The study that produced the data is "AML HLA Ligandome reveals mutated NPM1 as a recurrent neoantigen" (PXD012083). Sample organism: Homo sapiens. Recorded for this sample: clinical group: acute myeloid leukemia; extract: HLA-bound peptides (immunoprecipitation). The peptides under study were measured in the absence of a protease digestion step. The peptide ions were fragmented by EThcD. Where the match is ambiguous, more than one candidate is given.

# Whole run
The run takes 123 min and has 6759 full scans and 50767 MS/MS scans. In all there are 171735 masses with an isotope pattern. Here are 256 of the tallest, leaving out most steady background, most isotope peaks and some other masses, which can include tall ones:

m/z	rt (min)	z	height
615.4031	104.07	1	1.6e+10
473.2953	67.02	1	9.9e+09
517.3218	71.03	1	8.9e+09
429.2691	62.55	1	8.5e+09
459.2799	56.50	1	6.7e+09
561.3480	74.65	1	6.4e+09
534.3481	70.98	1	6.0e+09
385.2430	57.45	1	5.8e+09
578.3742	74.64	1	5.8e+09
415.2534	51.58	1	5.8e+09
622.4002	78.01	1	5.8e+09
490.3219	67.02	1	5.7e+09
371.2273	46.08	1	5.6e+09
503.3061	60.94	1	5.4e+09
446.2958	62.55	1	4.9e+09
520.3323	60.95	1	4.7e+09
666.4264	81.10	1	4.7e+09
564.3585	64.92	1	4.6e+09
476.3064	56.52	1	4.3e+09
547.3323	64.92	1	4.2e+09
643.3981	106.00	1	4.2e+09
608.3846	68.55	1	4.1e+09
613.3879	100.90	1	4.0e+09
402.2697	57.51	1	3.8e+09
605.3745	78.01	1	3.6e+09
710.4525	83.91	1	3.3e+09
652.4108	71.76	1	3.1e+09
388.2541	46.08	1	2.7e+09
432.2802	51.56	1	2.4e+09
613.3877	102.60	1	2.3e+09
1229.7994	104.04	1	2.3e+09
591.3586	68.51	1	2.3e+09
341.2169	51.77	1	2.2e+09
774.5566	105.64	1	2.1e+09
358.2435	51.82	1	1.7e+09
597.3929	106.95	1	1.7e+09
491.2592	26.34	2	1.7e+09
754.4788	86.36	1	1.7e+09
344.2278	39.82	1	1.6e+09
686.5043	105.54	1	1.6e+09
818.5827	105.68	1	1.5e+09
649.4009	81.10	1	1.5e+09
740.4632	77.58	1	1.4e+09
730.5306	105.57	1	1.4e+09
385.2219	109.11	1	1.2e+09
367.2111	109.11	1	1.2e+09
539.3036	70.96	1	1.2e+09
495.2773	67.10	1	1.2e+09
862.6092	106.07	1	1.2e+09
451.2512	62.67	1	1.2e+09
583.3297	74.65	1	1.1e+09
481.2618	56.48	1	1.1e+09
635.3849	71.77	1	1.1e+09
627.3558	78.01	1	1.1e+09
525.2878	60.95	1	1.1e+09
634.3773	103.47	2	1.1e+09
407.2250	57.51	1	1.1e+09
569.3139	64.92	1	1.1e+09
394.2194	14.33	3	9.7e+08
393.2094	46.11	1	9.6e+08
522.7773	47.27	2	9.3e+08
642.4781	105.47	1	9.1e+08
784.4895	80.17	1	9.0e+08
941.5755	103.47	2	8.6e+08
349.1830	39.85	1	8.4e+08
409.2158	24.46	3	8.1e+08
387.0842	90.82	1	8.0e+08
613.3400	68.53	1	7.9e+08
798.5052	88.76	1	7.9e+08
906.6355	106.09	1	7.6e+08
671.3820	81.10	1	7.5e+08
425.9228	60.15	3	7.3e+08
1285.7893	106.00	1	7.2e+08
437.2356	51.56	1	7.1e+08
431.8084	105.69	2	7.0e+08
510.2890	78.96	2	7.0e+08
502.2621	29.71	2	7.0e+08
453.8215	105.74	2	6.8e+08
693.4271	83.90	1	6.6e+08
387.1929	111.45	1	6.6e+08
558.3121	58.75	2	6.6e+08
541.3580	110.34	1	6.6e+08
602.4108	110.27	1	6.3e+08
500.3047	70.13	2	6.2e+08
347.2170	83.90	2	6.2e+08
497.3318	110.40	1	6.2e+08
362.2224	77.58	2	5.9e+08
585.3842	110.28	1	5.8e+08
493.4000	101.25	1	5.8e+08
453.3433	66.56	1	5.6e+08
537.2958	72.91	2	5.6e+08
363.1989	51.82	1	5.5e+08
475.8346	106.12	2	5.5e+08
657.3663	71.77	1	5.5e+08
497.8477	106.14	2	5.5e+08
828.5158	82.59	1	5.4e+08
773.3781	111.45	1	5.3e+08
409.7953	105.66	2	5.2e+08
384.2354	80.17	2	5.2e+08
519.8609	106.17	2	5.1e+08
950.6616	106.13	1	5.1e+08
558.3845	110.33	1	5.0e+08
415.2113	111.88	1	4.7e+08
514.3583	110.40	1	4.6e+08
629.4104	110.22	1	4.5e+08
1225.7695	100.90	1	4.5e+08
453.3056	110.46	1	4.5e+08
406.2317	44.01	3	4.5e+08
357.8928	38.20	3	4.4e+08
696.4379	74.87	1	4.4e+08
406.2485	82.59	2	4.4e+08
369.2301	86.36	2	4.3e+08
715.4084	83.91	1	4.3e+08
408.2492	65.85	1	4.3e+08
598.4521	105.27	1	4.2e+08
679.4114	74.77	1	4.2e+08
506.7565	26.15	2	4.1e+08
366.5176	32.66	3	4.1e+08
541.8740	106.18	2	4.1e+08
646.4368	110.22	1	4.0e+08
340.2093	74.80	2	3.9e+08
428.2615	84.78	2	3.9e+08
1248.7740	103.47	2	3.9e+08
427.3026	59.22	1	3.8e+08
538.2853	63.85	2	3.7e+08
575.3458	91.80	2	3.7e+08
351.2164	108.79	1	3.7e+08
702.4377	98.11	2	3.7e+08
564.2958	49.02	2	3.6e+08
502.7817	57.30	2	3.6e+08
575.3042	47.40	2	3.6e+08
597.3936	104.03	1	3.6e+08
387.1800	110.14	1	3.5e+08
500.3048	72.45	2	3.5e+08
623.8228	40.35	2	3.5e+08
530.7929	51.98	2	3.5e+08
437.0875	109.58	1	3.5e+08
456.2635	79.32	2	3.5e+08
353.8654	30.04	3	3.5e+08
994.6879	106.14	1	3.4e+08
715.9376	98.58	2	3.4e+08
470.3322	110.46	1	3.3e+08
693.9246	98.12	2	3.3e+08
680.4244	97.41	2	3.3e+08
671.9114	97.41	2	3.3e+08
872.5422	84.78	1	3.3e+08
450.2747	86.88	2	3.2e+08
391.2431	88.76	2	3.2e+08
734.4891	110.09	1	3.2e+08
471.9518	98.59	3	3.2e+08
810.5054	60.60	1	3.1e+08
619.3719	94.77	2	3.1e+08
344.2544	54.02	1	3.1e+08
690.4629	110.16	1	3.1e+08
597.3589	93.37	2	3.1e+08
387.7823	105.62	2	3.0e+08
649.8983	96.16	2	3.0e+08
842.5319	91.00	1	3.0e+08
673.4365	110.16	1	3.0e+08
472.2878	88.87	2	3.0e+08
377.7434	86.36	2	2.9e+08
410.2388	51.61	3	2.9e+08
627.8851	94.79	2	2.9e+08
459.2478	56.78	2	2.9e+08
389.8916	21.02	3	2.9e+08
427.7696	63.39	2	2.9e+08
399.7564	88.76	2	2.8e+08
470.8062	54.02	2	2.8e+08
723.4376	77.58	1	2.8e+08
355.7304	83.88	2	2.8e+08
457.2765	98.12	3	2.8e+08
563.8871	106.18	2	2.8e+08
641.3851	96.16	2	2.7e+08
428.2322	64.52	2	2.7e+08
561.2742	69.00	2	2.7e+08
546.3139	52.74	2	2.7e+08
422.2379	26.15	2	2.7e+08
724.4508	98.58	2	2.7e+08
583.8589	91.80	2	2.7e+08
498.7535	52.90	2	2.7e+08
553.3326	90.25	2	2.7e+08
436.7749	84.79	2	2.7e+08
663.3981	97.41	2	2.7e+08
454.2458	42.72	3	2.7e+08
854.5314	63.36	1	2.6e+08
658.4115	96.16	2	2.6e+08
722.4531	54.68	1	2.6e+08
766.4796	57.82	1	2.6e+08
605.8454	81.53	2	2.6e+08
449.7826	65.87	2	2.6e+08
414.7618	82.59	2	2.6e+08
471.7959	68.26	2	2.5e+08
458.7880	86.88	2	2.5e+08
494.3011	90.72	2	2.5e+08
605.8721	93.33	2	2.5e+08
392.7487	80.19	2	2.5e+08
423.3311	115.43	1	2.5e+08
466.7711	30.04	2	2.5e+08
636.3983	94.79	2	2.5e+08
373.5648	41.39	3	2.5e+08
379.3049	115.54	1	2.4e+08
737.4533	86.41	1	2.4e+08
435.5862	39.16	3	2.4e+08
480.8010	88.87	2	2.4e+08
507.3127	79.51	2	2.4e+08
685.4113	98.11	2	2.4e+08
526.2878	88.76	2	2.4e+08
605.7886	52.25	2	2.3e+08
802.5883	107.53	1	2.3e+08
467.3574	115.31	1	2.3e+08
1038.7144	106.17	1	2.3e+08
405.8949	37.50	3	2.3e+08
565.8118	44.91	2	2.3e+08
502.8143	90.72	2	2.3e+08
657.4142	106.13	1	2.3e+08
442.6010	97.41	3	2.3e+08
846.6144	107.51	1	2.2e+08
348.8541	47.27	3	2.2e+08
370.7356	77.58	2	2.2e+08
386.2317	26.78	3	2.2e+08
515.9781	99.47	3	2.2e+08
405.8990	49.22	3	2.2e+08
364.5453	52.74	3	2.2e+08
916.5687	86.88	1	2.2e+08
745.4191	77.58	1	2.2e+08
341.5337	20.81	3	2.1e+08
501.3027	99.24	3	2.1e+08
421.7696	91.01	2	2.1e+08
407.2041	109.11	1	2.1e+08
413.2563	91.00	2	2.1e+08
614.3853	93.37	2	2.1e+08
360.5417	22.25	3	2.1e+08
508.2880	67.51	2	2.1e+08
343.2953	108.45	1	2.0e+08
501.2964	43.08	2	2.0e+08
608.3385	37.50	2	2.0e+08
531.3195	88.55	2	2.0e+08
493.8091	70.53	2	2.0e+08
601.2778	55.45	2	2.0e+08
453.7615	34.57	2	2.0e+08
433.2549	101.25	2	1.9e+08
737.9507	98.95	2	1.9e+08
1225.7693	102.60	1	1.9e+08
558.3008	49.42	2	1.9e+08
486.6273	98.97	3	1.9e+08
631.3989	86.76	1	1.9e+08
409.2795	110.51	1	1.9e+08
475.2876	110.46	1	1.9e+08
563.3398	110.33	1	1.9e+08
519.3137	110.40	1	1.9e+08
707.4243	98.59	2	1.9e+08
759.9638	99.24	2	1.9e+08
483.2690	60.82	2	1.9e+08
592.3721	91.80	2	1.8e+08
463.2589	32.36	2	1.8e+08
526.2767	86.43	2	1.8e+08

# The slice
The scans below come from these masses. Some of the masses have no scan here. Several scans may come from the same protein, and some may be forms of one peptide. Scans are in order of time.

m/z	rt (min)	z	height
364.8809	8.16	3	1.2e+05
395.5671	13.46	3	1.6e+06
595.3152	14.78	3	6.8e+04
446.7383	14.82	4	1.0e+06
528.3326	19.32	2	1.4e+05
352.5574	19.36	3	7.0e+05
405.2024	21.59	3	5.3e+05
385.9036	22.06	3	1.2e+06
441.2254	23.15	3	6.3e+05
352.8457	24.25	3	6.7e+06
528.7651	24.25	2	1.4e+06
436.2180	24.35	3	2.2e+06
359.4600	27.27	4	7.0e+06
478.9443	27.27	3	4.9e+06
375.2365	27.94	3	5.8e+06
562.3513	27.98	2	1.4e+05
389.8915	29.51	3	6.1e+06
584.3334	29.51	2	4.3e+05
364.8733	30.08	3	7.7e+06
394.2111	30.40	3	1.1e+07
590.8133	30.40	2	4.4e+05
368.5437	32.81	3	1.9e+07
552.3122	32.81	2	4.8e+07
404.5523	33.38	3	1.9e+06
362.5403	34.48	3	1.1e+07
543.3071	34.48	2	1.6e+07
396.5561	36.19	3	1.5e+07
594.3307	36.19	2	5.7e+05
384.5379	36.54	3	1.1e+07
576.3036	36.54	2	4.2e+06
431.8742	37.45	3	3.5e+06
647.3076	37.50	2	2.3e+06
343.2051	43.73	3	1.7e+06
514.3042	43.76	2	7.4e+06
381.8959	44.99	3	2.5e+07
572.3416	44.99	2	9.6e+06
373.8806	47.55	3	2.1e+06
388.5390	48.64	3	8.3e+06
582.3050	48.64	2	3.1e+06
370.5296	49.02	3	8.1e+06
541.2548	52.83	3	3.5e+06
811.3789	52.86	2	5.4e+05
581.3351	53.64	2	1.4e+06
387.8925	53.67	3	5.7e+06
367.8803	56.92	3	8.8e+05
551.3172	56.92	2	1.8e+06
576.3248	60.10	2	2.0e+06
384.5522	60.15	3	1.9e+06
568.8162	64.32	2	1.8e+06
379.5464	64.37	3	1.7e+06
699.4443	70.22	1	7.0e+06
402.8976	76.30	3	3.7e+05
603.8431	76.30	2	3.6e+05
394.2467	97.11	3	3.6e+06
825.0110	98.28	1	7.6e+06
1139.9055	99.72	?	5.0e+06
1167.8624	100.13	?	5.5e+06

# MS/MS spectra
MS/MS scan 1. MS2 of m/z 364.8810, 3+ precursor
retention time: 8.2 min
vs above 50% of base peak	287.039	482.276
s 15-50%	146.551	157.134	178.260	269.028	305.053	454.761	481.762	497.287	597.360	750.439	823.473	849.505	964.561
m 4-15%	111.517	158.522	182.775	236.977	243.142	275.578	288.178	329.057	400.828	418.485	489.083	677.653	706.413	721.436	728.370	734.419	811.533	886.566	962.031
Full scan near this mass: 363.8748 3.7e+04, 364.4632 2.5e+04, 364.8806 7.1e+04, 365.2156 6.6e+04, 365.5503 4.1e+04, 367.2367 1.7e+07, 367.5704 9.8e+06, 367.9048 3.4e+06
Assignment: ALGTHRPVNK, 0.99
Source protein: RAS protein activator like-3 (RASAL3, Q86YV0)
Ions assigned:
  157.134 a(2)
  454.761 y(8)^2+
  482.276 c(9)^2+
  497.287 c(5)
  597.360 z(5)
  734.419 z(6)
  750.439 y(6)
  849.505 c(8)

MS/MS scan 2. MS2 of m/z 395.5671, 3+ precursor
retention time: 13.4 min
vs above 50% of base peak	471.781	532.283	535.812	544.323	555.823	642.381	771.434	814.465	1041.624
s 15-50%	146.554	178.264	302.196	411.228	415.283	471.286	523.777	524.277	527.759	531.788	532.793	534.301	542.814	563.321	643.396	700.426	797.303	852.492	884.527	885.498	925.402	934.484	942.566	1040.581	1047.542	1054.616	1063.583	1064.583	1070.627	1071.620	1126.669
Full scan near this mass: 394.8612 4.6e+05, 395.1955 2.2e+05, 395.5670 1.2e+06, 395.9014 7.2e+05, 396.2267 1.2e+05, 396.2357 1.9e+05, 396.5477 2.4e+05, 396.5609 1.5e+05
Assignment: QRIERNKQL, 0.99
Source protein: TIMELESS-interacting protein (TIPIN, Q9BVW5)
Ions assigned:
  302.196 c(2)
  415.283 c(3)
  471.781 c(7)^2+
  535.812 c(8)^2+
  544.323 c(4)
  642.381 z(5)
  643.396 z(5)+H
  700.426 c(5)
  771.434 z(6)
  814.465 c(6)
  884.527 z(7)
  942.566 c(7)
  1041.624 z(8)+H
  1070.627 c(8)

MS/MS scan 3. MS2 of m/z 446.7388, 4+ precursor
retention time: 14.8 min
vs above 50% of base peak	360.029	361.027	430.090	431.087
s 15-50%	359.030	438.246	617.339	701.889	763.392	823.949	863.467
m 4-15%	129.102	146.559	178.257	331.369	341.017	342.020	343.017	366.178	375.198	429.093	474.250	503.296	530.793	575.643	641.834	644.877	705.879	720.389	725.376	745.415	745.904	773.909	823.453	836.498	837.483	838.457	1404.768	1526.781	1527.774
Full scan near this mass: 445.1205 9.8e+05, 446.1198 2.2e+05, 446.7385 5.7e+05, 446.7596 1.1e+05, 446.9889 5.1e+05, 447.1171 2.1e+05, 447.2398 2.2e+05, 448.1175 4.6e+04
Assignment: KNDKNKSDLKVDSGVH, 0.99
Source protein: Histone deacetylase complex subunit SAP30 (SAP30, O75446)
Ions assigned:
  375.198 c(3)
  474.250 c(8)^2+
  503.296 c(4)
  530.793 c(9)^2+
  617.339 c(5)
  641.834 z(12)^2+
  701.889 c(12)^2+
  705.879 z(13)^2+
  725.376 z(7)
  763.392 z(14)^2+
  773.909 c(14)^2+
  823.453 c(15)^2+
  823.949 c(15)^2+ isotope
  838.457 z(8)
  1526.781 z(14)+H
  1527.774 z(14)+H isotope

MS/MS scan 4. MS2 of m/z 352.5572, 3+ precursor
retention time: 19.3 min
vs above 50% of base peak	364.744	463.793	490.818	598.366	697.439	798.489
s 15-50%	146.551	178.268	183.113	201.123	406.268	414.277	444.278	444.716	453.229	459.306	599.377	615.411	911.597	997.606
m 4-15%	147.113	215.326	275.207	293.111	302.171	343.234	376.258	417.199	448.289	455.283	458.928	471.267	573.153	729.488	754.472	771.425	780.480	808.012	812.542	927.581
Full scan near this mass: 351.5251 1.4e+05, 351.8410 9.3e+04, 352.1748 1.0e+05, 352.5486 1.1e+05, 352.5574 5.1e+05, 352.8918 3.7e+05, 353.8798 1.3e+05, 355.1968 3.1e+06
Assignment: EVVPRVTKK, 0.99
Source protein: Transcription elongation factor SPT6 (SUPT6H, Q7KZ85)
Ions assigned:
  147.113 y(1)
  201.123 a(2)
  275.207 y(2)
  364.744 y(6)^2+
  376.258 y(3)
  406.268 z(7)^2+
  414.277 y(7)^2+
  455.283 b(8)^2+
  459.306 z(4)
  463.793 c(8)^2+
  598.366 c(5)
  615.411 z(5)
  697.439 c(6)
  798.489 c(7)
  812.542 z(7)+H

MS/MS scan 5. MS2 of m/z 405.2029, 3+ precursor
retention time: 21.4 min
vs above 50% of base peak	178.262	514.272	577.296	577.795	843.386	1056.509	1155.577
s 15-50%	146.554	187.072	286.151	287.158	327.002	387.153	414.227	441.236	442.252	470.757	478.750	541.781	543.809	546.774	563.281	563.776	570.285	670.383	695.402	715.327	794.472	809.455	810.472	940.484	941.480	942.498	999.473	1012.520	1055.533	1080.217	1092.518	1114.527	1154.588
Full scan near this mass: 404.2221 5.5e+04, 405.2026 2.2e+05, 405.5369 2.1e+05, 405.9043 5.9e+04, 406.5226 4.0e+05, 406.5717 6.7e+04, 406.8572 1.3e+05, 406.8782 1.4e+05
Assignment: DAAEPDVQRGR, 0.99
Source protein: Gasdermin-D (GSDMD, P57764)
Ions assigned:
  187.072 b(2)
  387.153 b(4)
  414.227 y(7)^2+
  478.750 y(8)^2+
  514.272 y(9)^2+
  541.781 z(10)^2+
  715.327 c(7)
  843.386 c(8)
  940.484 z(8)
  941.480 z(8)+H
  999.473 c(9)
  1012.520 z(9)+H
  1056.509 c(10)

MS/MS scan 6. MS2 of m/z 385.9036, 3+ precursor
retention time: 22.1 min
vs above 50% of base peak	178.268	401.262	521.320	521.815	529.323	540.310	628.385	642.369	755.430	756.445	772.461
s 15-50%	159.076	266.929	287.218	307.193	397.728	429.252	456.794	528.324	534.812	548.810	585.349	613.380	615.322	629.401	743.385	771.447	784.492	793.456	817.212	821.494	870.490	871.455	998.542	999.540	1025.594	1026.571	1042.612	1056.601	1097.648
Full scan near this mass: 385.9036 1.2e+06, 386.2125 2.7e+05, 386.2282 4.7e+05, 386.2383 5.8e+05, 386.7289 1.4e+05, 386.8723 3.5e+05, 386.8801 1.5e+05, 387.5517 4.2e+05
Assignment: IRNQVRKEL, 0.99
Source protein: UBX domain-containing protein 6 (UBXN6, Q9BZV1)
Ions assigned:
  287.218 c(2)
  401.262 c(3)
  456.794 c(7)^2+
  521.320 c(8)^2+
  521.815 y(8)^2+
  528.324 y(4)-NH3
  529.323 c(4)
  628.385 c(5)
  629.401 z(5)+H
  755.430 y(6)-NH3
  756.445 z(6)
  772.461 y(6)
  784.492 c(6)
  870.490 z(7)
  1025.594 y(8)-NH3
  1042.612 y(8)

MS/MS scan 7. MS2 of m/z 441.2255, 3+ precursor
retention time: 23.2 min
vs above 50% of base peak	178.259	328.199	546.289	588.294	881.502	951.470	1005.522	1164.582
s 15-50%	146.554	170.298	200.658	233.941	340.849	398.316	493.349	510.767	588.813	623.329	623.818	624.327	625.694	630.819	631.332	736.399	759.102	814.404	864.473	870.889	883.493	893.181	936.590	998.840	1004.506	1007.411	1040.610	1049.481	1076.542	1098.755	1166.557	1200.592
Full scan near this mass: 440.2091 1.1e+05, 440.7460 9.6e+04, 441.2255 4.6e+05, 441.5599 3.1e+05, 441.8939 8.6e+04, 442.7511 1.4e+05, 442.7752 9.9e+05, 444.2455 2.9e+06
Assignment: ETAGPNQVHNVR, 0.99
Source protein: RAS protein activator like-3 (RASAL3, Q86YV0)
Ions assigned:
  340.849 y(9)^3+
  510.767 y(9)^2+
  546.289 y(10)^2+
  588.294 y(11)-NH3^2+
  588.813 z(11)^2+
  736.399 z(6)
  814.404 c(8)
  951.470 c(9)
  1004.506 z(9)
  1005.522 z(9)+H
  1164.582 c(11)

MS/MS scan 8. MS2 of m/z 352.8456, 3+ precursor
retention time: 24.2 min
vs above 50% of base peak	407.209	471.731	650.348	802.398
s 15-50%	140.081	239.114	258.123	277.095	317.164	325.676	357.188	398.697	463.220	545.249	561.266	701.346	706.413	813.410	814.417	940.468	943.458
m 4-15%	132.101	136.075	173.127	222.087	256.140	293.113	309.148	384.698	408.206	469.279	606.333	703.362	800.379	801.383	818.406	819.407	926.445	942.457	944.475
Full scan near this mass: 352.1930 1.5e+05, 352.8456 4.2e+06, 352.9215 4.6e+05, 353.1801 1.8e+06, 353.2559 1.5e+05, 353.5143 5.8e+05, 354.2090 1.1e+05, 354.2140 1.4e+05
Assignment: THTRHYEL, 0.99
Source protein: Septin-6 (SEPTIN6, Q14141) (or a close relative)
Ions assigned:
  132.101 y(1)
  136.075 Imm-Y
  239.114 b(2)
  256.140 c(2)
  293.113 int YE
  317.164 b(5)^2+
  325.676 c(5)^2+
  357.188 c(3)
  398.697 b(6)^2+
  407.209 c(6)^2+
  463.220 b(7)^2+
  471.731 c(7)^2+
  545.249 z(4)
  561.266 y(4)
  650.348 c(5)
  701.346 z(5)
  801.383 y(6)-NH3
  802.398 z(6)
  813.410 c(6)
  818.406 y(6)
  940.468 z(7)+H
  942.457 c(7)

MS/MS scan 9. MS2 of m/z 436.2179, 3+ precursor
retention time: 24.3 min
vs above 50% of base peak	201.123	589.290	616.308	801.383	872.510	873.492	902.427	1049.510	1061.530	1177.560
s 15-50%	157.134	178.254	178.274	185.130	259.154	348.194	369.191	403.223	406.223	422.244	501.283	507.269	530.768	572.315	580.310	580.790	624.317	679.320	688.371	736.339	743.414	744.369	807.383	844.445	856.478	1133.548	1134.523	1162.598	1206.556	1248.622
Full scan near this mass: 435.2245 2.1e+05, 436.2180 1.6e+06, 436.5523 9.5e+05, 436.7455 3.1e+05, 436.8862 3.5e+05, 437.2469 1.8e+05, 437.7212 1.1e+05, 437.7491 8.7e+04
Assignment: ETRPAGDGTFQK, 0.99
Source protein: HLA class I histocompatibility antigen, A alpha chain (HLA-A, P04439) (or a close relative)
Ions assigned:
  259.154 z(2)
  369.191 b(3)-H2O
  406.223 z(3)
  422.244 y(3)
  501.283 c(4)
  507.269 z(4)
  530.768 z(10)^2+
  572.315 c(5)
  580.310 y(5)
  580.790 y(11)-NH3^2+
  589.290 c(11)^2+
  679.320 z(6)
  736.339 z(7)
  744.369 c(7)
  801.383 c(8)
  807.383 z(8)
  902.427 c(9)
  1049.510 c(10)
  1162.598 z(11)+H
  1177.560 c(11)

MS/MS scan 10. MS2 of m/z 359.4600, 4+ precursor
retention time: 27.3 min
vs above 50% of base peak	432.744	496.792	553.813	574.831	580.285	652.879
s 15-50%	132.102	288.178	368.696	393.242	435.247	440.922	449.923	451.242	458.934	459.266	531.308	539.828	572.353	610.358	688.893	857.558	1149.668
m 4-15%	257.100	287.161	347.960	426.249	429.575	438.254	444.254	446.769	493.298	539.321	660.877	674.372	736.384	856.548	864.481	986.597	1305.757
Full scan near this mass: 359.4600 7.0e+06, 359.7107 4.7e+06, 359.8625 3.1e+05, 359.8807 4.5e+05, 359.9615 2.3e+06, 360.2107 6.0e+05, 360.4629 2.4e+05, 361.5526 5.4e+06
Assignment: NRYERKKNLTL, 0.99
Source protein: Alpha-1,3/1,6-mannosyltransferase ALG2 (ALG2, Q9H553)
Ions assigned:
  132.102 y(1)
  288.178 c(2)
  368.696 c(5)^2+
  432.744 c(6)^2+
  435.247 b(10)^3+
  444.254 z(4)
  451.242 c(3)
  493.298 z(8)^2+
  496.792 c(7)^2+
  553.813 c(8)^2+
  572.353 z(5)
  574.831 z(9)^2+
  580.285 c(4)
  610.358 c(9)^2+
  652.879 z(10)^2+
  660.877 c(10)^2+
  736.384 c(5)
  856.548 z(7)
  857.558 z(7)+H
  864.481 c(6)
  986.597 z(8)+H
  1149.668 z(9)+H
  1305.757 z(10)+H

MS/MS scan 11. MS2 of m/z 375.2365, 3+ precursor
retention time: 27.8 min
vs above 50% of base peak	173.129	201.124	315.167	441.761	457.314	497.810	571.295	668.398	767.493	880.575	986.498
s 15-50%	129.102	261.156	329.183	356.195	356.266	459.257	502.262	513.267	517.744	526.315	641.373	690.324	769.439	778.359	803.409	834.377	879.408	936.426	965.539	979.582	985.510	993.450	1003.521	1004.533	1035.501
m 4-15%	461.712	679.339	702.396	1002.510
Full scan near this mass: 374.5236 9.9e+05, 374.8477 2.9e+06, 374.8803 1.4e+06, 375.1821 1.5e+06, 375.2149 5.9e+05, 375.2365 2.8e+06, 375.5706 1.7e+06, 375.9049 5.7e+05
Assignment: KLPTRPGLNK, 0.99
Source protein: Histone deacetylase complex subunit SAP30 (SAP30, O75446)
Ions assigned:
  129.102 y(1)-H2O
  261.156 y(2)
  356.266 c(3)
  441.761 y(8)^2+
  457.314 c(4)
  497.810 c(9)^2+
  668.398 z(6)
  767.493 c(7)
  769.439 z(7)
  880.575 c(8)
  979.582 z(9)

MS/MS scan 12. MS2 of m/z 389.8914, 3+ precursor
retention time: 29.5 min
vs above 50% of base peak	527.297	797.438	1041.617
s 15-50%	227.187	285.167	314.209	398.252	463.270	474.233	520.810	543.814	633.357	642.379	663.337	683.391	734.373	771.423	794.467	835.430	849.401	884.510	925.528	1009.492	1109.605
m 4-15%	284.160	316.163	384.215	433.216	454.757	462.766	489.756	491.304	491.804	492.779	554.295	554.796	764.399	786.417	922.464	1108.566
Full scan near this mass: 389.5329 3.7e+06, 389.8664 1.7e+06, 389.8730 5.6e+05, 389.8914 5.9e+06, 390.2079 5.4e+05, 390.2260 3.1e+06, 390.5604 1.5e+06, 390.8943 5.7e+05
Compared with scan 2, this peptide measures about 17.03 Da lighter. Recurring here: that scan's z(5), z(6) and z(7). Shifted by that mass: scan 2's c(2) to 285.167, c(3) to 398.252, c(4) to 527.297, c(5) to 683.391, c(6) to 797.438.
Assignment: [-17.0265]-QRIERNKQL, 0.99
Source protein: TIMELESS-interacting protein (TIPIN, Q9BVW5)
Ions assigned:
  284.160 c(2)-H
  285.167 c(2)
  384.215 precursor-NH3^3+
  398.252 c(3)
  454.757 b(7)^2+
  463.270 c(7)^2+
  520.810 z(8)^2+
  527.297 c(4)
  642.379 z(5)
  683.391 c(5)
  771.423 z(6)
  797.438 c(6)
  884.510 z(7)
  925.528 c(7)
  1041.617 z(8)+H

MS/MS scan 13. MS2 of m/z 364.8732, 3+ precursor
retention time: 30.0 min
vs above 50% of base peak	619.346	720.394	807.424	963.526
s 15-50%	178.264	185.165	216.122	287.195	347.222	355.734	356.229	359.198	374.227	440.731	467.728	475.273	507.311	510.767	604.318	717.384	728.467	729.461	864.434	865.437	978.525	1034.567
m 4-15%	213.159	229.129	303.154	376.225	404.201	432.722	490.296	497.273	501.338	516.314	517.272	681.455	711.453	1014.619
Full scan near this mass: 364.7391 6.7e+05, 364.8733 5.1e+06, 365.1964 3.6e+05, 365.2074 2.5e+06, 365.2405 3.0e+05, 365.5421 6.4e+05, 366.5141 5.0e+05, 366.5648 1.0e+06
Assignment: VLYPETSRK, 0.99
Source protein: Torsin-4A (TOR4A, Q9NXH8)
Ions assigned:
  185.165 a(2)
  213.159 b(2)
  287.195 z(2)
  359.198 y(6)^2+
  374.227 z(3)
  376.225 b(3)
  432.722 z(7)^2+
  440.731 y(7)^2+
  475.273 z(4)
  497.273 y(8)^2+
  604.318 z(5)
  619.346 c(5)
  717.384 y(6)
  720.394 c(6)
  807.424 c(7)
  864.434 z(7)
  865.437 z(7)+H
  963.526 c(8)
  978.525 z(8)+H

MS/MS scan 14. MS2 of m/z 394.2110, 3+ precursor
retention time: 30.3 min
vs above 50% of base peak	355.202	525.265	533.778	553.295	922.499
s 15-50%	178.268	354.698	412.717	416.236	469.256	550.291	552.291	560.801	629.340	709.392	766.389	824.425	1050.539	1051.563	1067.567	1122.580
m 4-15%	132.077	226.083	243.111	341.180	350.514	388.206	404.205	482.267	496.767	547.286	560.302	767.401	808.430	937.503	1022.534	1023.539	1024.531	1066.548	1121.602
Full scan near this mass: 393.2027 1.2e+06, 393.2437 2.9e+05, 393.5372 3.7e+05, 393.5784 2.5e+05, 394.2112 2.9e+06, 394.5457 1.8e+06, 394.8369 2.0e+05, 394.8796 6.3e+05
Assignment: NQRHRDLEL, 0.99
Source protein: Homocysteine-responsive endoplasmic reticulum-resident ubiquitin-like domain member 1 protein (HERPUD1, Q15011)
Ions assigned:
  132.077 c(1)
  226.083 b(2)-NH3
  243.111 b(2)
  355.202 c(5)^2+
  388.206 precursor-H2O^3+
  404.205 b(6)^2+
  412.717 c(6)^2+
  416.236 c(3)
  469.256 c(7)^2+
  525.265 b(8)^2+
  533.778 c(8)^2+
  552.291 c(4)-H
  553.295 c(4)
  629.340 z(5)
  709.392 c(5)
  766.389 z(6)
  767.401 z(6)+H
  824.425 c(6)
  922.499 z(7)
  937.503 c(7)
  1050.539 z(8)
  1051.563 z(8)+H
  1066.548 c(8)

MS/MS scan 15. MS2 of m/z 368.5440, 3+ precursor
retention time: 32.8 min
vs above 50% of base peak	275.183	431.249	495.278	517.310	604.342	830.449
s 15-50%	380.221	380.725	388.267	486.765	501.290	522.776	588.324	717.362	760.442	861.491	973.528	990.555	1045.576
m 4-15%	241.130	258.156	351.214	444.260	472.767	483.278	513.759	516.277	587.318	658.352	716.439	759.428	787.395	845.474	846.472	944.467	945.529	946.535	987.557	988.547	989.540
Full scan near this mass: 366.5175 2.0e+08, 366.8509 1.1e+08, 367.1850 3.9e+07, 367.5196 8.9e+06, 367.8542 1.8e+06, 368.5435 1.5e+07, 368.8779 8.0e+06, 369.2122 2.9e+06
Assignment: TRLESRTQL, 0.99
Source protein: Transcription elongation factor SPT6 (SUPT6H, Q7KZ85)
Ions assigned:
  241.130 b(2)-NH3
  258.156 b(2)
  275.183 c(2)
  380.725 c(6)^2+
  388.267 c(3)
  431.249 c(7)^2+
  486.765 b(8)^2+
  495.278 c(8)^2+
  501.290 z(4)
  517.310 y(4)
  587.318 b(5)
  588.324 z(5)
  604.342 y(5)
  717.362 z(6)
  760.442 c(6)
  830.449 z(7)
  846.472 y(7)
  861.491 c(7)
  987.557 z(8)+H
  988.547 c(8)-H
  989.540 c(8)

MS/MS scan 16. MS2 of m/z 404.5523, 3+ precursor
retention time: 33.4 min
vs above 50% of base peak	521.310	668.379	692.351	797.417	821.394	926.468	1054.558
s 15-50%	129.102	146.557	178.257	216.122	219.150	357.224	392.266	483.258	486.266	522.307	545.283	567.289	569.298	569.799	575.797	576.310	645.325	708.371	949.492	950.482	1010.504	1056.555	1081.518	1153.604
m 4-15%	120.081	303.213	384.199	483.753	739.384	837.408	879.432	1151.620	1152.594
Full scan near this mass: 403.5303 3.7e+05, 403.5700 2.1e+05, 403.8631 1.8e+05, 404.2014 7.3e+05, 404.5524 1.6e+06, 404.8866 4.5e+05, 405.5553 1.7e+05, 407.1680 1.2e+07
Assignment: FVKEFEEKR, 0.99
Source protein: Biogenesis of lysosome-related organelles complex 1 subunit 5 (BLOC1S5, Q8TDH9)
Ions assigned:
  120.081 Imm-F
  219.150 a(2)
  303.213 y(2)
  357.224 b(3)-H2O
  392.266 c(3)
  483.258 y(7)^2+
  486.266 b(4)-H2O
  521.310 c(4)
  545.283 z(4)
  668.379 c(5)
  692.351 z(5)
  708.371 y(5)
  797.417 c(6)
  821.394 z(6)
  837.408 y(6)
  926.468 c(7)
  949.492 z(7)
  1054.558 c(8)

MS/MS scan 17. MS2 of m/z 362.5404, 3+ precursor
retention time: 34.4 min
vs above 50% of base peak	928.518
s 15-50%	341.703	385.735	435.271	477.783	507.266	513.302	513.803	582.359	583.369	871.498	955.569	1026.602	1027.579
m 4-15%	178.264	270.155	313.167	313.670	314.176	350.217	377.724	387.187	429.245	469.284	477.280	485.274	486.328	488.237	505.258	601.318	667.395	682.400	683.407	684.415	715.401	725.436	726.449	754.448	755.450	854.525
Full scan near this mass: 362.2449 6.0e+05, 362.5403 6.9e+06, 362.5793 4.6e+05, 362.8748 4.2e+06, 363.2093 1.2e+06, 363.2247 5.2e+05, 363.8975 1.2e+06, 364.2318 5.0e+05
Assignment: DTVATLPRGR, 0.99
Source protein: Cytohesin-interacting protein (CYTIP, O60759)
Ions assigned:
  341.703 y(6)-NH3^2+
  350.217 y(6)^2+
  377.724 z(7)^2+
  385.735 y(7)^2+
  387.187 b(4)
  435.271 y(8)^2+
  477.280 y(9)-NH3^2+
  477.783 z(9)^2+
  488.237 b(5)
  505.258 c(5)
  582.359 z(5)
  583.369 z(5)+H
  601.318 b(6)
  682.400 y(6)-NH3
  683.407 z(6)
  684.415 z(6)+H
  715.401 c(7)
  754.448 z(7)
  755.450 z(7)+H
  854.525 z(8)+H
  871.498 c(8)
  928.518 c(9)
  955.569 z(9)+H

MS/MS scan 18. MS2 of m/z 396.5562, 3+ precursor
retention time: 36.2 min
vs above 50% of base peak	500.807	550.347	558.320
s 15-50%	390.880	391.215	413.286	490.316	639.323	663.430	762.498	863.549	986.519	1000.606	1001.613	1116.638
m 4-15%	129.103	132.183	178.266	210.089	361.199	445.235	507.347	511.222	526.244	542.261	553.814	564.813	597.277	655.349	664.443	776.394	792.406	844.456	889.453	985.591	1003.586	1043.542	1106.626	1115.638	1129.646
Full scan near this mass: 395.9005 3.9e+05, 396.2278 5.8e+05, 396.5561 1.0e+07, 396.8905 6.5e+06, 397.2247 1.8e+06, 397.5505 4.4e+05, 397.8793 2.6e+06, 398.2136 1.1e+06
Assignment: KGIPHLVTHDA, 0.99
Source protein: Small ribosomal subunit protein eS4, X isoform (RPS4X, P62701) (or a close relative)
Ions assigned:
  390.880 precursor-NH3^3+
  391.215 precursor-NH3^3+ isotope
  413.286 c(4)
  445.235 y(8)^2+
  500.807 c(9)^2+
  526.244 z(5)
  542.261 y(5)
  550.347 c(5)
  558.320 c(10)^2+
  639.323 z(6)
  655.349 y(6)
  663.430 c(6)
  762.498 c(7)
  792.406 y(7)
  863.549 c(8)
  889.453 y(8)
  986.519 z(9)
  1000.606 c(9)
  1043.542 z(10)
  1115.638 c(10)

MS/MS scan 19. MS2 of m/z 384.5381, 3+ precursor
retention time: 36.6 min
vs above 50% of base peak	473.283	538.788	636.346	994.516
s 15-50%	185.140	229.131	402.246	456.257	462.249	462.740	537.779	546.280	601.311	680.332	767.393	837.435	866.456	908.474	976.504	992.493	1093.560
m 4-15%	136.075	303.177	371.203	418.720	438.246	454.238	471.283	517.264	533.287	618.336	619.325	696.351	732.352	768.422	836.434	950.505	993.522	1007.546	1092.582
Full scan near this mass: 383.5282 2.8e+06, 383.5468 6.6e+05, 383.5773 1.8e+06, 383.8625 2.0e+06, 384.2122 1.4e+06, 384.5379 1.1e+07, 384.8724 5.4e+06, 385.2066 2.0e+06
Assignment: EVARYMVQR, 0.99
Source protein: Histone-lysine N-methyltransferase EHMT2 (EHMT2, Q96KQ7)
Ions assigned:
  136.075 Imm-Y
  303.177 y(2)
  402.246 y(3)
  418.720 z(6)^2+
  438.246 b(4)-H2O
  454.238 z(7)^2+
  456.257 b(4)
  462.249 y(7)^2+
  473.283 c(4)
  517.264 z(4)
  533.287 y(4)
  601.311 b(5)-H2O
  619.325 b(5)
  636.346 c(5)
  680.332 z(5)
  696.351 y(5)
  732.352 b(6)-H2O
  767.393 c(6)
  836.434 z(6)
  837.435 z(6)+H
  866.456 c(7)
  908.474 z(7)+H
  994.516 c(8)
  1007.546 z(8)+H

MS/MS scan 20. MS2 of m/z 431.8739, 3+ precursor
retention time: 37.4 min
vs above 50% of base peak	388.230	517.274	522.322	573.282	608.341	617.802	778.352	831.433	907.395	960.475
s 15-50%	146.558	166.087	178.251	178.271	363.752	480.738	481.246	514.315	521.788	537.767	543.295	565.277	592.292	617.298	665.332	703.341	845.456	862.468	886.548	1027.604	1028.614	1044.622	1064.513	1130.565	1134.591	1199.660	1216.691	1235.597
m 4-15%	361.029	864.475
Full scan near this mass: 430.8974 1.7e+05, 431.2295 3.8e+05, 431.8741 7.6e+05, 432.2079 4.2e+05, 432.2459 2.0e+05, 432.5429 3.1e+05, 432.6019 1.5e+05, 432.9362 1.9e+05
Assignment: DVREEGKENAF, 0.99
Source protein: Transcription elongation factor SPT6 (SUPT6H, Q7KZ85)
Ions assigned:
  166.087 y(1)
  388.230 c(3)
  480.738 c(8)^2+
  517.274 c(4)
  537.767 c(9)^2+
  573.282 c(10)^2+
  592.292 z(5)
  665.332 y(6)
  703.341 c(6)
  778.352 z(7)
  831.433 c(7)
  907.395 z(8)
  960.475 c(8)

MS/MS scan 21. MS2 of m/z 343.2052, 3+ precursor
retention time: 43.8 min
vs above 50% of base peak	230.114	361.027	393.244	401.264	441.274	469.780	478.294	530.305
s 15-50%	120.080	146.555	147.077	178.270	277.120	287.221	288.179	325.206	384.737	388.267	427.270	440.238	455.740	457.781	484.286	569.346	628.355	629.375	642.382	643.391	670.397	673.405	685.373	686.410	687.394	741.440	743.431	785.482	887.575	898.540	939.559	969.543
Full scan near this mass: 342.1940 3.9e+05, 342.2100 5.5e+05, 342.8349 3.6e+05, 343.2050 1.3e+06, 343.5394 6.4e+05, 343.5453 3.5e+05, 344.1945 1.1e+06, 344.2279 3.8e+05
Assignment: NRIERVLGA, 0.99
Source protein: Puromycin-sensitive aminopeptidase (NPEPPS, P55786)
Ions assigned:
  147.077 y(2)
  288.179 c(2)
  393.244 c(6)^2+
  401.264 c(3)
  441.274 b(7)^2+
  469.780 b(8)^2+
  478.294 c(8)^2+
  530.305 c(4)
  628.355 z(6)
  686.410 c(5)
  741.440 z(7)
  785.482 c(6)

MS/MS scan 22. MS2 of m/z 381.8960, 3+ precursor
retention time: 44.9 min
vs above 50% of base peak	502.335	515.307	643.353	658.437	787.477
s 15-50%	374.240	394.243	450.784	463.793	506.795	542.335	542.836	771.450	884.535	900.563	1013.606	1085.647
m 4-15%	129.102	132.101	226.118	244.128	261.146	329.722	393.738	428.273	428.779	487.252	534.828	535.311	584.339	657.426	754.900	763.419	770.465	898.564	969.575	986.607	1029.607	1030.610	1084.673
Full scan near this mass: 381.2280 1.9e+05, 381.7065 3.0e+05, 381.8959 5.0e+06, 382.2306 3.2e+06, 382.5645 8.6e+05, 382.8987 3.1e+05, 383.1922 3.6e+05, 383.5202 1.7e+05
Assignment: DKLKREIEL, 0.99
Source protein: Leucine--tRNA ligase, cytoplasmic (LARS1, Q9P2J5)
Ions assigned:
  132.101 y(1)
  226.118 b(2)-H2O
  244.128 b(2)
  261.146 y(2)
  329.722 c(5)^2+
  374.240 c(3)
  394.243 y(6)^2+
  450.784 y(7)^2+
  487.252 z(4)
  502.335 c(4)
  506.795 b(8)^2+
  515.307 c(8)^2+
  643.353 z(5)
  657.426 c(5)-H
  658.437 c(5)
  770.465 b(6)
  771.450 z(6)
  787.477 y(6)
  884.535 z(7)
  900.563 y(7)
  1029.607 c(8)
  1030.610 c(8) isotope

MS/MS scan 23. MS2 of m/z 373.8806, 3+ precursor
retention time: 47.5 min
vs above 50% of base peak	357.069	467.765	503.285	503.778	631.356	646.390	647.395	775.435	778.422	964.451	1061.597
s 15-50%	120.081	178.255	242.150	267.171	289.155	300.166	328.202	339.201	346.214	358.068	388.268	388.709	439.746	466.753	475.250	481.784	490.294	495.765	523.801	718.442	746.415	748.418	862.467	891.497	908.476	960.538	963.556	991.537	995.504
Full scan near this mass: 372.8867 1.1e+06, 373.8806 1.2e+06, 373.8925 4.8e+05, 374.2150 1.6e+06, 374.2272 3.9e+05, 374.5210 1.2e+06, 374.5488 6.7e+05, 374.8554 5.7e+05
Assignment: IQSERFRAL, 0.99
Source protein: Sphingosine kinase 2 (SPHK2, Q9NRA0)
Ions assigned:
  120.081 Imm-F
  242.150 b(2)
  346.214 c(3)
  439.746 y(7)^2+
  467.765 c(7)^2+
  475.250 c(4)
  490.294 z(4)
  495.765 z(8)^2+
  503.285 c(8)^2+
  503.778 y(8)^2+
  631.356 c(5)
  646.390 z(5)
  647.395 z(5)+H
  775.435 z(6)
  778.422 c(6)
  862.467 z(7)
  991.537 z(8)+H

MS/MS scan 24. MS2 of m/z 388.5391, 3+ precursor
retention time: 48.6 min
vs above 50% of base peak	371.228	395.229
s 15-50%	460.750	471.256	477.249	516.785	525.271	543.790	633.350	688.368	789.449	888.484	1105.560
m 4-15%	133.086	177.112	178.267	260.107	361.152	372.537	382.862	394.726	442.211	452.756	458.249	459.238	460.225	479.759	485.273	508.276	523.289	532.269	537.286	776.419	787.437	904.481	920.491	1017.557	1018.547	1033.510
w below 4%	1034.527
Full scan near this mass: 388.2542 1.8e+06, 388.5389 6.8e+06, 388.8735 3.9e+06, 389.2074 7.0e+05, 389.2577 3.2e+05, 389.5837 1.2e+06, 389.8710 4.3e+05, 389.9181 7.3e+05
Assignment: MQTVRRMEL, 0.99
Source protein: Pyruvate dehydrogenase E1 component subunit alpha, somatic form, mitochondrial (PDHA1, P08559)
Ions assigned:
  260.107 b(2)
  361.152 b(3)
  382.862 precursor-NH3^3+
  395.229 c(6)^2+
  442.211 b(4)-H2O
  452.756 y(7)^2+
  460.225 b(4)
  460.750 c(7)^2+
  477.249 c(4)
  508.276 y(8)-NH3^2+
  516.785 y(8)^2+
  525.271 c(8)^2+
  532.269 z(4)
  633.350 c(5)
  688.368 z(5)
  787.437 z(6)
  789.449 c(6)
  888.484 z(7)
  920.491 c(7)
  1017.557 z(8)+H

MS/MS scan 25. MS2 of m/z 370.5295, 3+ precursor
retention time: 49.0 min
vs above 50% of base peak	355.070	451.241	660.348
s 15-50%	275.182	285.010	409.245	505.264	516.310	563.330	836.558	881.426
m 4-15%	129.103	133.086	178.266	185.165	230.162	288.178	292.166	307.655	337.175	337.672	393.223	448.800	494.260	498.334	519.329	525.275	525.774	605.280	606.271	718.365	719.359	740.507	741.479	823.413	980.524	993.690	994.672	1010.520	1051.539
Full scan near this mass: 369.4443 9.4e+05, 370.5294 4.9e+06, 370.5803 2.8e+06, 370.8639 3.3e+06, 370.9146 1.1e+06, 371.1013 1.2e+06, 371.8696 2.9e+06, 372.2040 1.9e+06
Assignment: no confident match

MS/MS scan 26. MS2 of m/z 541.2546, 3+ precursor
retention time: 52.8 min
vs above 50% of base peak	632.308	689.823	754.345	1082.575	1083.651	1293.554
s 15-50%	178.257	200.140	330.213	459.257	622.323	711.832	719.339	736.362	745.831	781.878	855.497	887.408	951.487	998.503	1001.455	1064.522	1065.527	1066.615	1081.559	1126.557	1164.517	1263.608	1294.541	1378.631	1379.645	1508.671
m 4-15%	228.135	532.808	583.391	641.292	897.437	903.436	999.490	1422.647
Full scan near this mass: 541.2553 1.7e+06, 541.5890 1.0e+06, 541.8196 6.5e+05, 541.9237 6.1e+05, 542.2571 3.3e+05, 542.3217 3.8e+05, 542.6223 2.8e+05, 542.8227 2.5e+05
Assignment: SPKEYNVYQHDEL, 0.99
Source protein: Peptidyl-prolyl cis-trans isomerase FKBP7 (FKBP7, Q9Y680)
Ions assigned:
  330.213 c(3)
  459.257 c(4)
  622.323 c(5)
  632.308 c(10)^2+
  641.292 y(5)
  689.823 c(11)^2+
  719.339 b(6)
  736.362 c(6)
  745.831 b(12)^2+
  754.345 c(12)^2+
  887.408 z(7)
  903.436 y(7)
  998.503 c(8)
  1001.455 z(8)
  1126.557 c(9)
  1164.517 z(9)
  1263.608 c(10)
  1293.554 z(10)
  1378.631 c(11)
  1379.645 c(11) isotope

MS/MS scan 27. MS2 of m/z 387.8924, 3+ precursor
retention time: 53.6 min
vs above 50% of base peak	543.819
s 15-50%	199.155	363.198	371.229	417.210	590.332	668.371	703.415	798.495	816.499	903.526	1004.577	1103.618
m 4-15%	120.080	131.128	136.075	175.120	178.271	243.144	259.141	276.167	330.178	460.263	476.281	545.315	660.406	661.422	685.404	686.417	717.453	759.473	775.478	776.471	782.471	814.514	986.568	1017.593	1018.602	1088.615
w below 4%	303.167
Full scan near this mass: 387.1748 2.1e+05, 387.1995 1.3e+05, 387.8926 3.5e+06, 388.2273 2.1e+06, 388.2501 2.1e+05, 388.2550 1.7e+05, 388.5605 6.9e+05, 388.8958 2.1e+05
Assignment: EAFKPILSTR, 0.99
Source protein: Proteasome assembly chaperone 1 (PSMG1, O95456)
Ions assigned:
  120.080 Imm-F
  175.120 y(1)
  259.141 y(2)-NH3
  276.167 y(2)
  363.198 y(3)
  460.263 z(4)
  476.281 y(4)
  590.332 c(5)
  668.371 b(6)-H2O
  686.417 y(6)
  703.415 c(6)
  798.495 z(7)
  814.514 y(7)
  816.499 c(7)
  903.526 c(8)
  1004.577 c(9)

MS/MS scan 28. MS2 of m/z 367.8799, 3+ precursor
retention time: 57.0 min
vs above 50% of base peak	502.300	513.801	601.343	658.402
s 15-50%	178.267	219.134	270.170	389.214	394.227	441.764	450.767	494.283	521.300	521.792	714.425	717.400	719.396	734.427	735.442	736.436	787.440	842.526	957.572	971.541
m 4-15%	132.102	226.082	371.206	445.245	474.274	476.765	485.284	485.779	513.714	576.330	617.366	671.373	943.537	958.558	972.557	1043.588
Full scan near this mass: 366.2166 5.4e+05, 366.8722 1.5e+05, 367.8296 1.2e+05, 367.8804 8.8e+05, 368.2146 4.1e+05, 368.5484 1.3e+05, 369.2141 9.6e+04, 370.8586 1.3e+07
Assignment: ENKLREISL, 0.99
Source protein: Volume-regulated anion channel subunit LRRC8D (LRRC8D, Q7L1W4)
Ions assigned:
  132.102 y(1)
  219.134 y(2)
  226.082 b(2)-H2O
  389.214 c(3)
  394.227 c(6)^2+
  445.245 z(4)
  450.767 c(7)^2+
  476.765 b(8)-H2O^2+
  494.283 c(8)^2+
  502.300 c(4)
  601.343 z(5)
  617.366 y(5)
  658.402 c(5)
  714.425 z(6)
  787.440 c(6)
  842.526 z(7)
  957.572 z(8)+H

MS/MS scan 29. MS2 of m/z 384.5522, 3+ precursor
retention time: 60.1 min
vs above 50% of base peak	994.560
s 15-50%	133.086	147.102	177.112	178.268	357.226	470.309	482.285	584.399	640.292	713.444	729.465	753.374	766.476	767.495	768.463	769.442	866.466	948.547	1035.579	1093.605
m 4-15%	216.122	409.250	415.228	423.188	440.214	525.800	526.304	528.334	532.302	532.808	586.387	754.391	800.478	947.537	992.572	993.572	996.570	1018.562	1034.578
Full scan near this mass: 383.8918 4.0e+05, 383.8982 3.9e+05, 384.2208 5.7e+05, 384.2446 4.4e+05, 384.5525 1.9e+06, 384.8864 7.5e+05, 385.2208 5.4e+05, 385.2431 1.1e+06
Assignment: TSFSEALLKR, 0.99
Source protein: Interleukin enhancer-binding factor 2 (ILF2, Q12905)
Ions assigned:
  357.226 z(6)^2+
  423.188 b(4)
  440.214 c(4)
  482.285 y(8)^2+
  525.800 y(9)^2+
  526.304 y(9)^2+ isotope
  584.399 z(5)
  640.292 c(6)
  713.444 z(6)
  729.465 y(6)
  753.374 c(7)
  800.478 z(7)
  866.466 c(8)
  947.537 z(8)
  948.547 z(8)+H
  994.560 c(9)
  1034.578 z(9)
  1035.579 z(9)+H

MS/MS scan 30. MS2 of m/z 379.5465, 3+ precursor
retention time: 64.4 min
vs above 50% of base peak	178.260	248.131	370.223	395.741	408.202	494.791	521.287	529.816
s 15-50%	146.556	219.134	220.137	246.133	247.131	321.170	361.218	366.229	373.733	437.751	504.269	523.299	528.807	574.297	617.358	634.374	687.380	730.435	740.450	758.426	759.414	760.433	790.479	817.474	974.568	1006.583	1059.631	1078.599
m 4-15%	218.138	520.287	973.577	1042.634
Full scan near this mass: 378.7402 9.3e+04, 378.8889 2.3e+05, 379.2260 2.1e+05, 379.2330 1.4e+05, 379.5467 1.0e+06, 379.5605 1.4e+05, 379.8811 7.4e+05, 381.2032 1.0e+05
Assignment: M[+15.9949]RSLLRTPF, 0.99
Source protein: Multiple coagulation factor deficiency protein 2 (MCFD2, Q8NI22)
Ions assigned:
  248.131 z(2)+H
  321.170 c(2)
  373.733 y(6)^2+
  395.741 c(6)^2+
  408.202 c(3)
  437.751 b(7)^2+
  494.791 c(8)^2+
  504.269 b(4)
  520.287 y(4)
  521.287 c(4)
  617.358 z(5)
  634.374 c(5)
  730.435 z(6)
  790.479 c(6)
  817.474 z(7)
  973.577 z(8)

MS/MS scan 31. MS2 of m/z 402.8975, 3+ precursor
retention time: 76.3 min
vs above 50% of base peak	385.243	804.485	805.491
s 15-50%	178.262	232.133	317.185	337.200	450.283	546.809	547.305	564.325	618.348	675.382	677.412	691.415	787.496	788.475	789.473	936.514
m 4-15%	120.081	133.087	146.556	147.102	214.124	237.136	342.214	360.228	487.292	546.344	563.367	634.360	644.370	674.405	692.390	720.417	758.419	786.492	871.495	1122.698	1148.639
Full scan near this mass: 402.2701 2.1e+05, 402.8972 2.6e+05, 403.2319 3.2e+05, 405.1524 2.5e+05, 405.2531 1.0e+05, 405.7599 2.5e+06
Assignment: YRINLQMRL, 0.99
Source protein: INO80 complex subunit B (INO80B, Q9C086)
Ions assigned:
  337.200 c(2)
  450.283 c(3)
  546.809 c(8)^2+
  547.305 b(4)
  564.325 c(4)
  644.370 z(5)
  677.412 c(5)
  758.419 z(6)
  871.495 z(7)
  936.514 c(7)

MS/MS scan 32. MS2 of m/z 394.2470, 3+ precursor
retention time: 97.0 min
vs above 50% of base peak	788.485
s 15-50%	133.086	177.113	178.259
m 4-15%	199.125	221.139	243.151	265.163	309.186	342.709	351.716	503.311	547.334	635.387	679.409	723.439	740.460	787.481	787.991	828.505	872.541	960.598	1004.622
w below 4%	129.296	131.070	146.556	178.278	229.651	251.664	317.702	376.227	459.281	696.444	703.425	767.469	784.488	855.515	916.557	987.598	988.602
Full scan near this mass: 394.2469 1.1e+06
Assignment: unknown

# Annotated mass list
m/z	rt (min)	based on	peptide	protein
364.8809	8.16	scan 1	ALGTHRPVNK	RASAL3
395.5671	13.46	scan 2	QRIERNKQL	TIPIN
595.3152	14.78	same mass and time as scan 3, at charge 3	KNDKNKSDLKVDSGVH	SAP30
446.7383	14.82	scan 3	KNDKNKSDLKVDSGVH	SAP30
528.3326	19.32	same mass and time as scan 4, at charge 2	EVVPRVTKK	SUPT6H
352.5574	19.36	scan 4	EVVPRVTKK	SUPT6H
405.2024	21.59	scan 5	DAAEPDVQRGR	GSDMD
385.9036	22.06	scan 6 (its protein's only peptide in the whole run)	IRNQVRKEL	UBXN6 (rests on one peptide)
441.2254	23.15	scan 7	ETAGPNQVHNVR	RASAL3
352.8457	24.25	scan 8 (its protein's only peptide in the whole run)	THTRHYEL	SEPTIN6 (or a close relative) (rests on one peptide)
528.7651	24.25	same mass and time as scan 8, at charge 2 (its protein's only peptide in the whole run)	THTRHYEL	SEPTIN6 (or a close relative) (rests on one peptide)
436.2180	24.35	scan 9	ETRPAGDGTFQK	HLA-A (or a close relative)
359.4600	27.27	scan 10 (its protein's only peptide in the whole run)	NRYERKKNLTL	ALG2 (rests on one peptide)
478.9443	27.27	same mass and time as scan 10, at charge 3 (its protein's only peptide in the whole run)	NRYERKKNLTL	ALG2 (rests on one peptide)
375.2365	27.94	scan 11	KLPTRPGLNK	SAP30
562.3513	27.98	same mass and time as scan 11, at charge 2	KLPTRPGLNK	SAP30
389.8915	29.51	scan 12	[-17.0265]-QRIERNKQL	TIPIN
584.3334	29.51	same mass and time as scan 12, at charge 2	[-17.0265]-QRIERNKQL	TIPIN
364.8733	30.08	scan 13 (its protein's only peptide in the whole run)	VLYPETSRK	TOR4A (rests on one peptide)
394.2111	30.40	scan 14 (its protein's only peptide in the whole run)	NQRHRDLEL	HERPUD1 (rests on one peptide)
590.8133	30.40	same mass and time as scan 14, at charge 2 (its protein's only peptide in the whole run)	NQRHRDLEL	HERPUD1 (rests on one peptide)
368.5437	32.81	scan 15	TRLESRTQL	SUPT6H
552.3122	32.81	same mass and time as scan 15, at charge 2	TRLESRTQL	SUPT6H
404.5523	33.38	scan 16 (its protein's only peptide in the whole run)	FVKEFEEKR	BLOC1S5 (rests on one peptide)
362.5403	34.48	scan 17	DTVATLPRGR	CYTIP
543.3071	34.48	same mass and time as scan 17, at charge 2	DTVATLPRGR	CYTIP
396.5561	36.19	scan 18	KGIPHLVTHDA	RPS4X (or a close relative)
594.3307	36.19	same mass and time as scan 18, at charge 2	KGIPHLVTHDA	RPS4X (or a close relative)
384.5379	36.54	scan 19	EVARYMVQR	EHMT2
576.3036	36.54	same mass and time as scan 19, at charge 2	EVARYMVQR	EHMT2
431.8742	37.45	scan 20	DVREEGKENAF	SUPT6H
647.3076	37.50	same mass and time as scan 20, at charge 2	DVREEGKENAF	SUPT6H
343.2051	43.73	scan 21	NRIERVLGA	NPEPPS
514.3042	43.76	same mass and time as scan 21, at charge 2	NRIERVLGA	NPEPPS
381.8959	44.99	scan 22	DKLKREIEL	LARS1
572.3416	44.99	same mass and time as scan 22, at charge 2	DKLKREIEL	LARS1
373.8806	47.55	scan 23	IQSERFRAL	SPHK2
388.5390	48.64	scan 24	MQTVRRMEL	PDHA1
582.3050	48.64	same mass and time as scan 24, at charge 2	MQTVRRMEL	PDHA1
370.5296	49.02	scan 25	unknown	-
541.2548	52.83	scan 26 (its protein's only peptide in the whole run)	SPKEYNVYQHDEL	FKBP7 (rests on one peptide)
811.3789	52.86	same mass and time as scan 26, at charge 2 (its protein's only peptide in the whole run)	SPKEYNVYQHDEL	FKBP7 (rests on one peptide)
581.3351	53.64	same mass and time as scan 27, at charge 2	EAFKPILSTR	PSMG1
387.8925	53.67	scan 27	EAFKPILSTR	PSMG1
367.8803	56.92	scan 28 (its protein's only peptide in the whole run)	ENKLREISL	LRRC8D (rests on one peptide)
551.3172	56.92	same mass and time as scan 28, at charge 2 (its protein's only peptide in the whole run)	ENKLREISL	LRRC8D (rests on one peptide)
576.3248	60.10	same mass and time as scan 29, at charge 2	TSFSEALLKR	ILF2
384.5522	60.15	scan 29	TSFSEALLKR	ILF2
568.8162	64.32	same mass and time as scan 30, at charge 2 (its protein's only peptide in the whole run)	M[+15.9949]RSLLRTPF	MCFD2 (rests on one peptide)
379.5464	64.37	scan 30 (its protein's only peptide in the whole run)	M[+15.9949]RSLLRTPF	MCFD2 (rests on one peptide)
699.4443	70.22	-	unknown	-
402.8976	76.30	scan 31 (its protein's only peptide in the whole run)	YRINLQMRL	INO80B (rests on one peptide)
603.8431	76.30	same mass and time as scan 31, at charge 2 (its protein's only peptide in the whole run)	YRINLQMRL	INO80B (rests on one peptide)
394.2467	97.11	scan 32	unknown	-
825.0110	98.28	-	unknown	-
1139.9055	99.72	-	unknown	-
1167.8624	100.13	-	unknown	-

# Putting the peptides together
- Scans 1 and 7: 2 peptides of RAS protein activator like-3 (RASAL3, Q86YV0). These scans cover residues 191-202 and 881-890 of its 1011 residues.
- Scans 3 and 11: 2 peptides of Histone deacetylase complex subunit SAP30 (SAP30, O75446). These scans cover residues 166-175 and 205-220 of its 220 residues.
- Scans 4, 15 and 20: 3 peptides of Transcription elongation factor SPT6 (SUPT6H, Q7KZ85). These scans cover residues 21-29, 1009-1017 and 1382-1392 of its 1726 residues.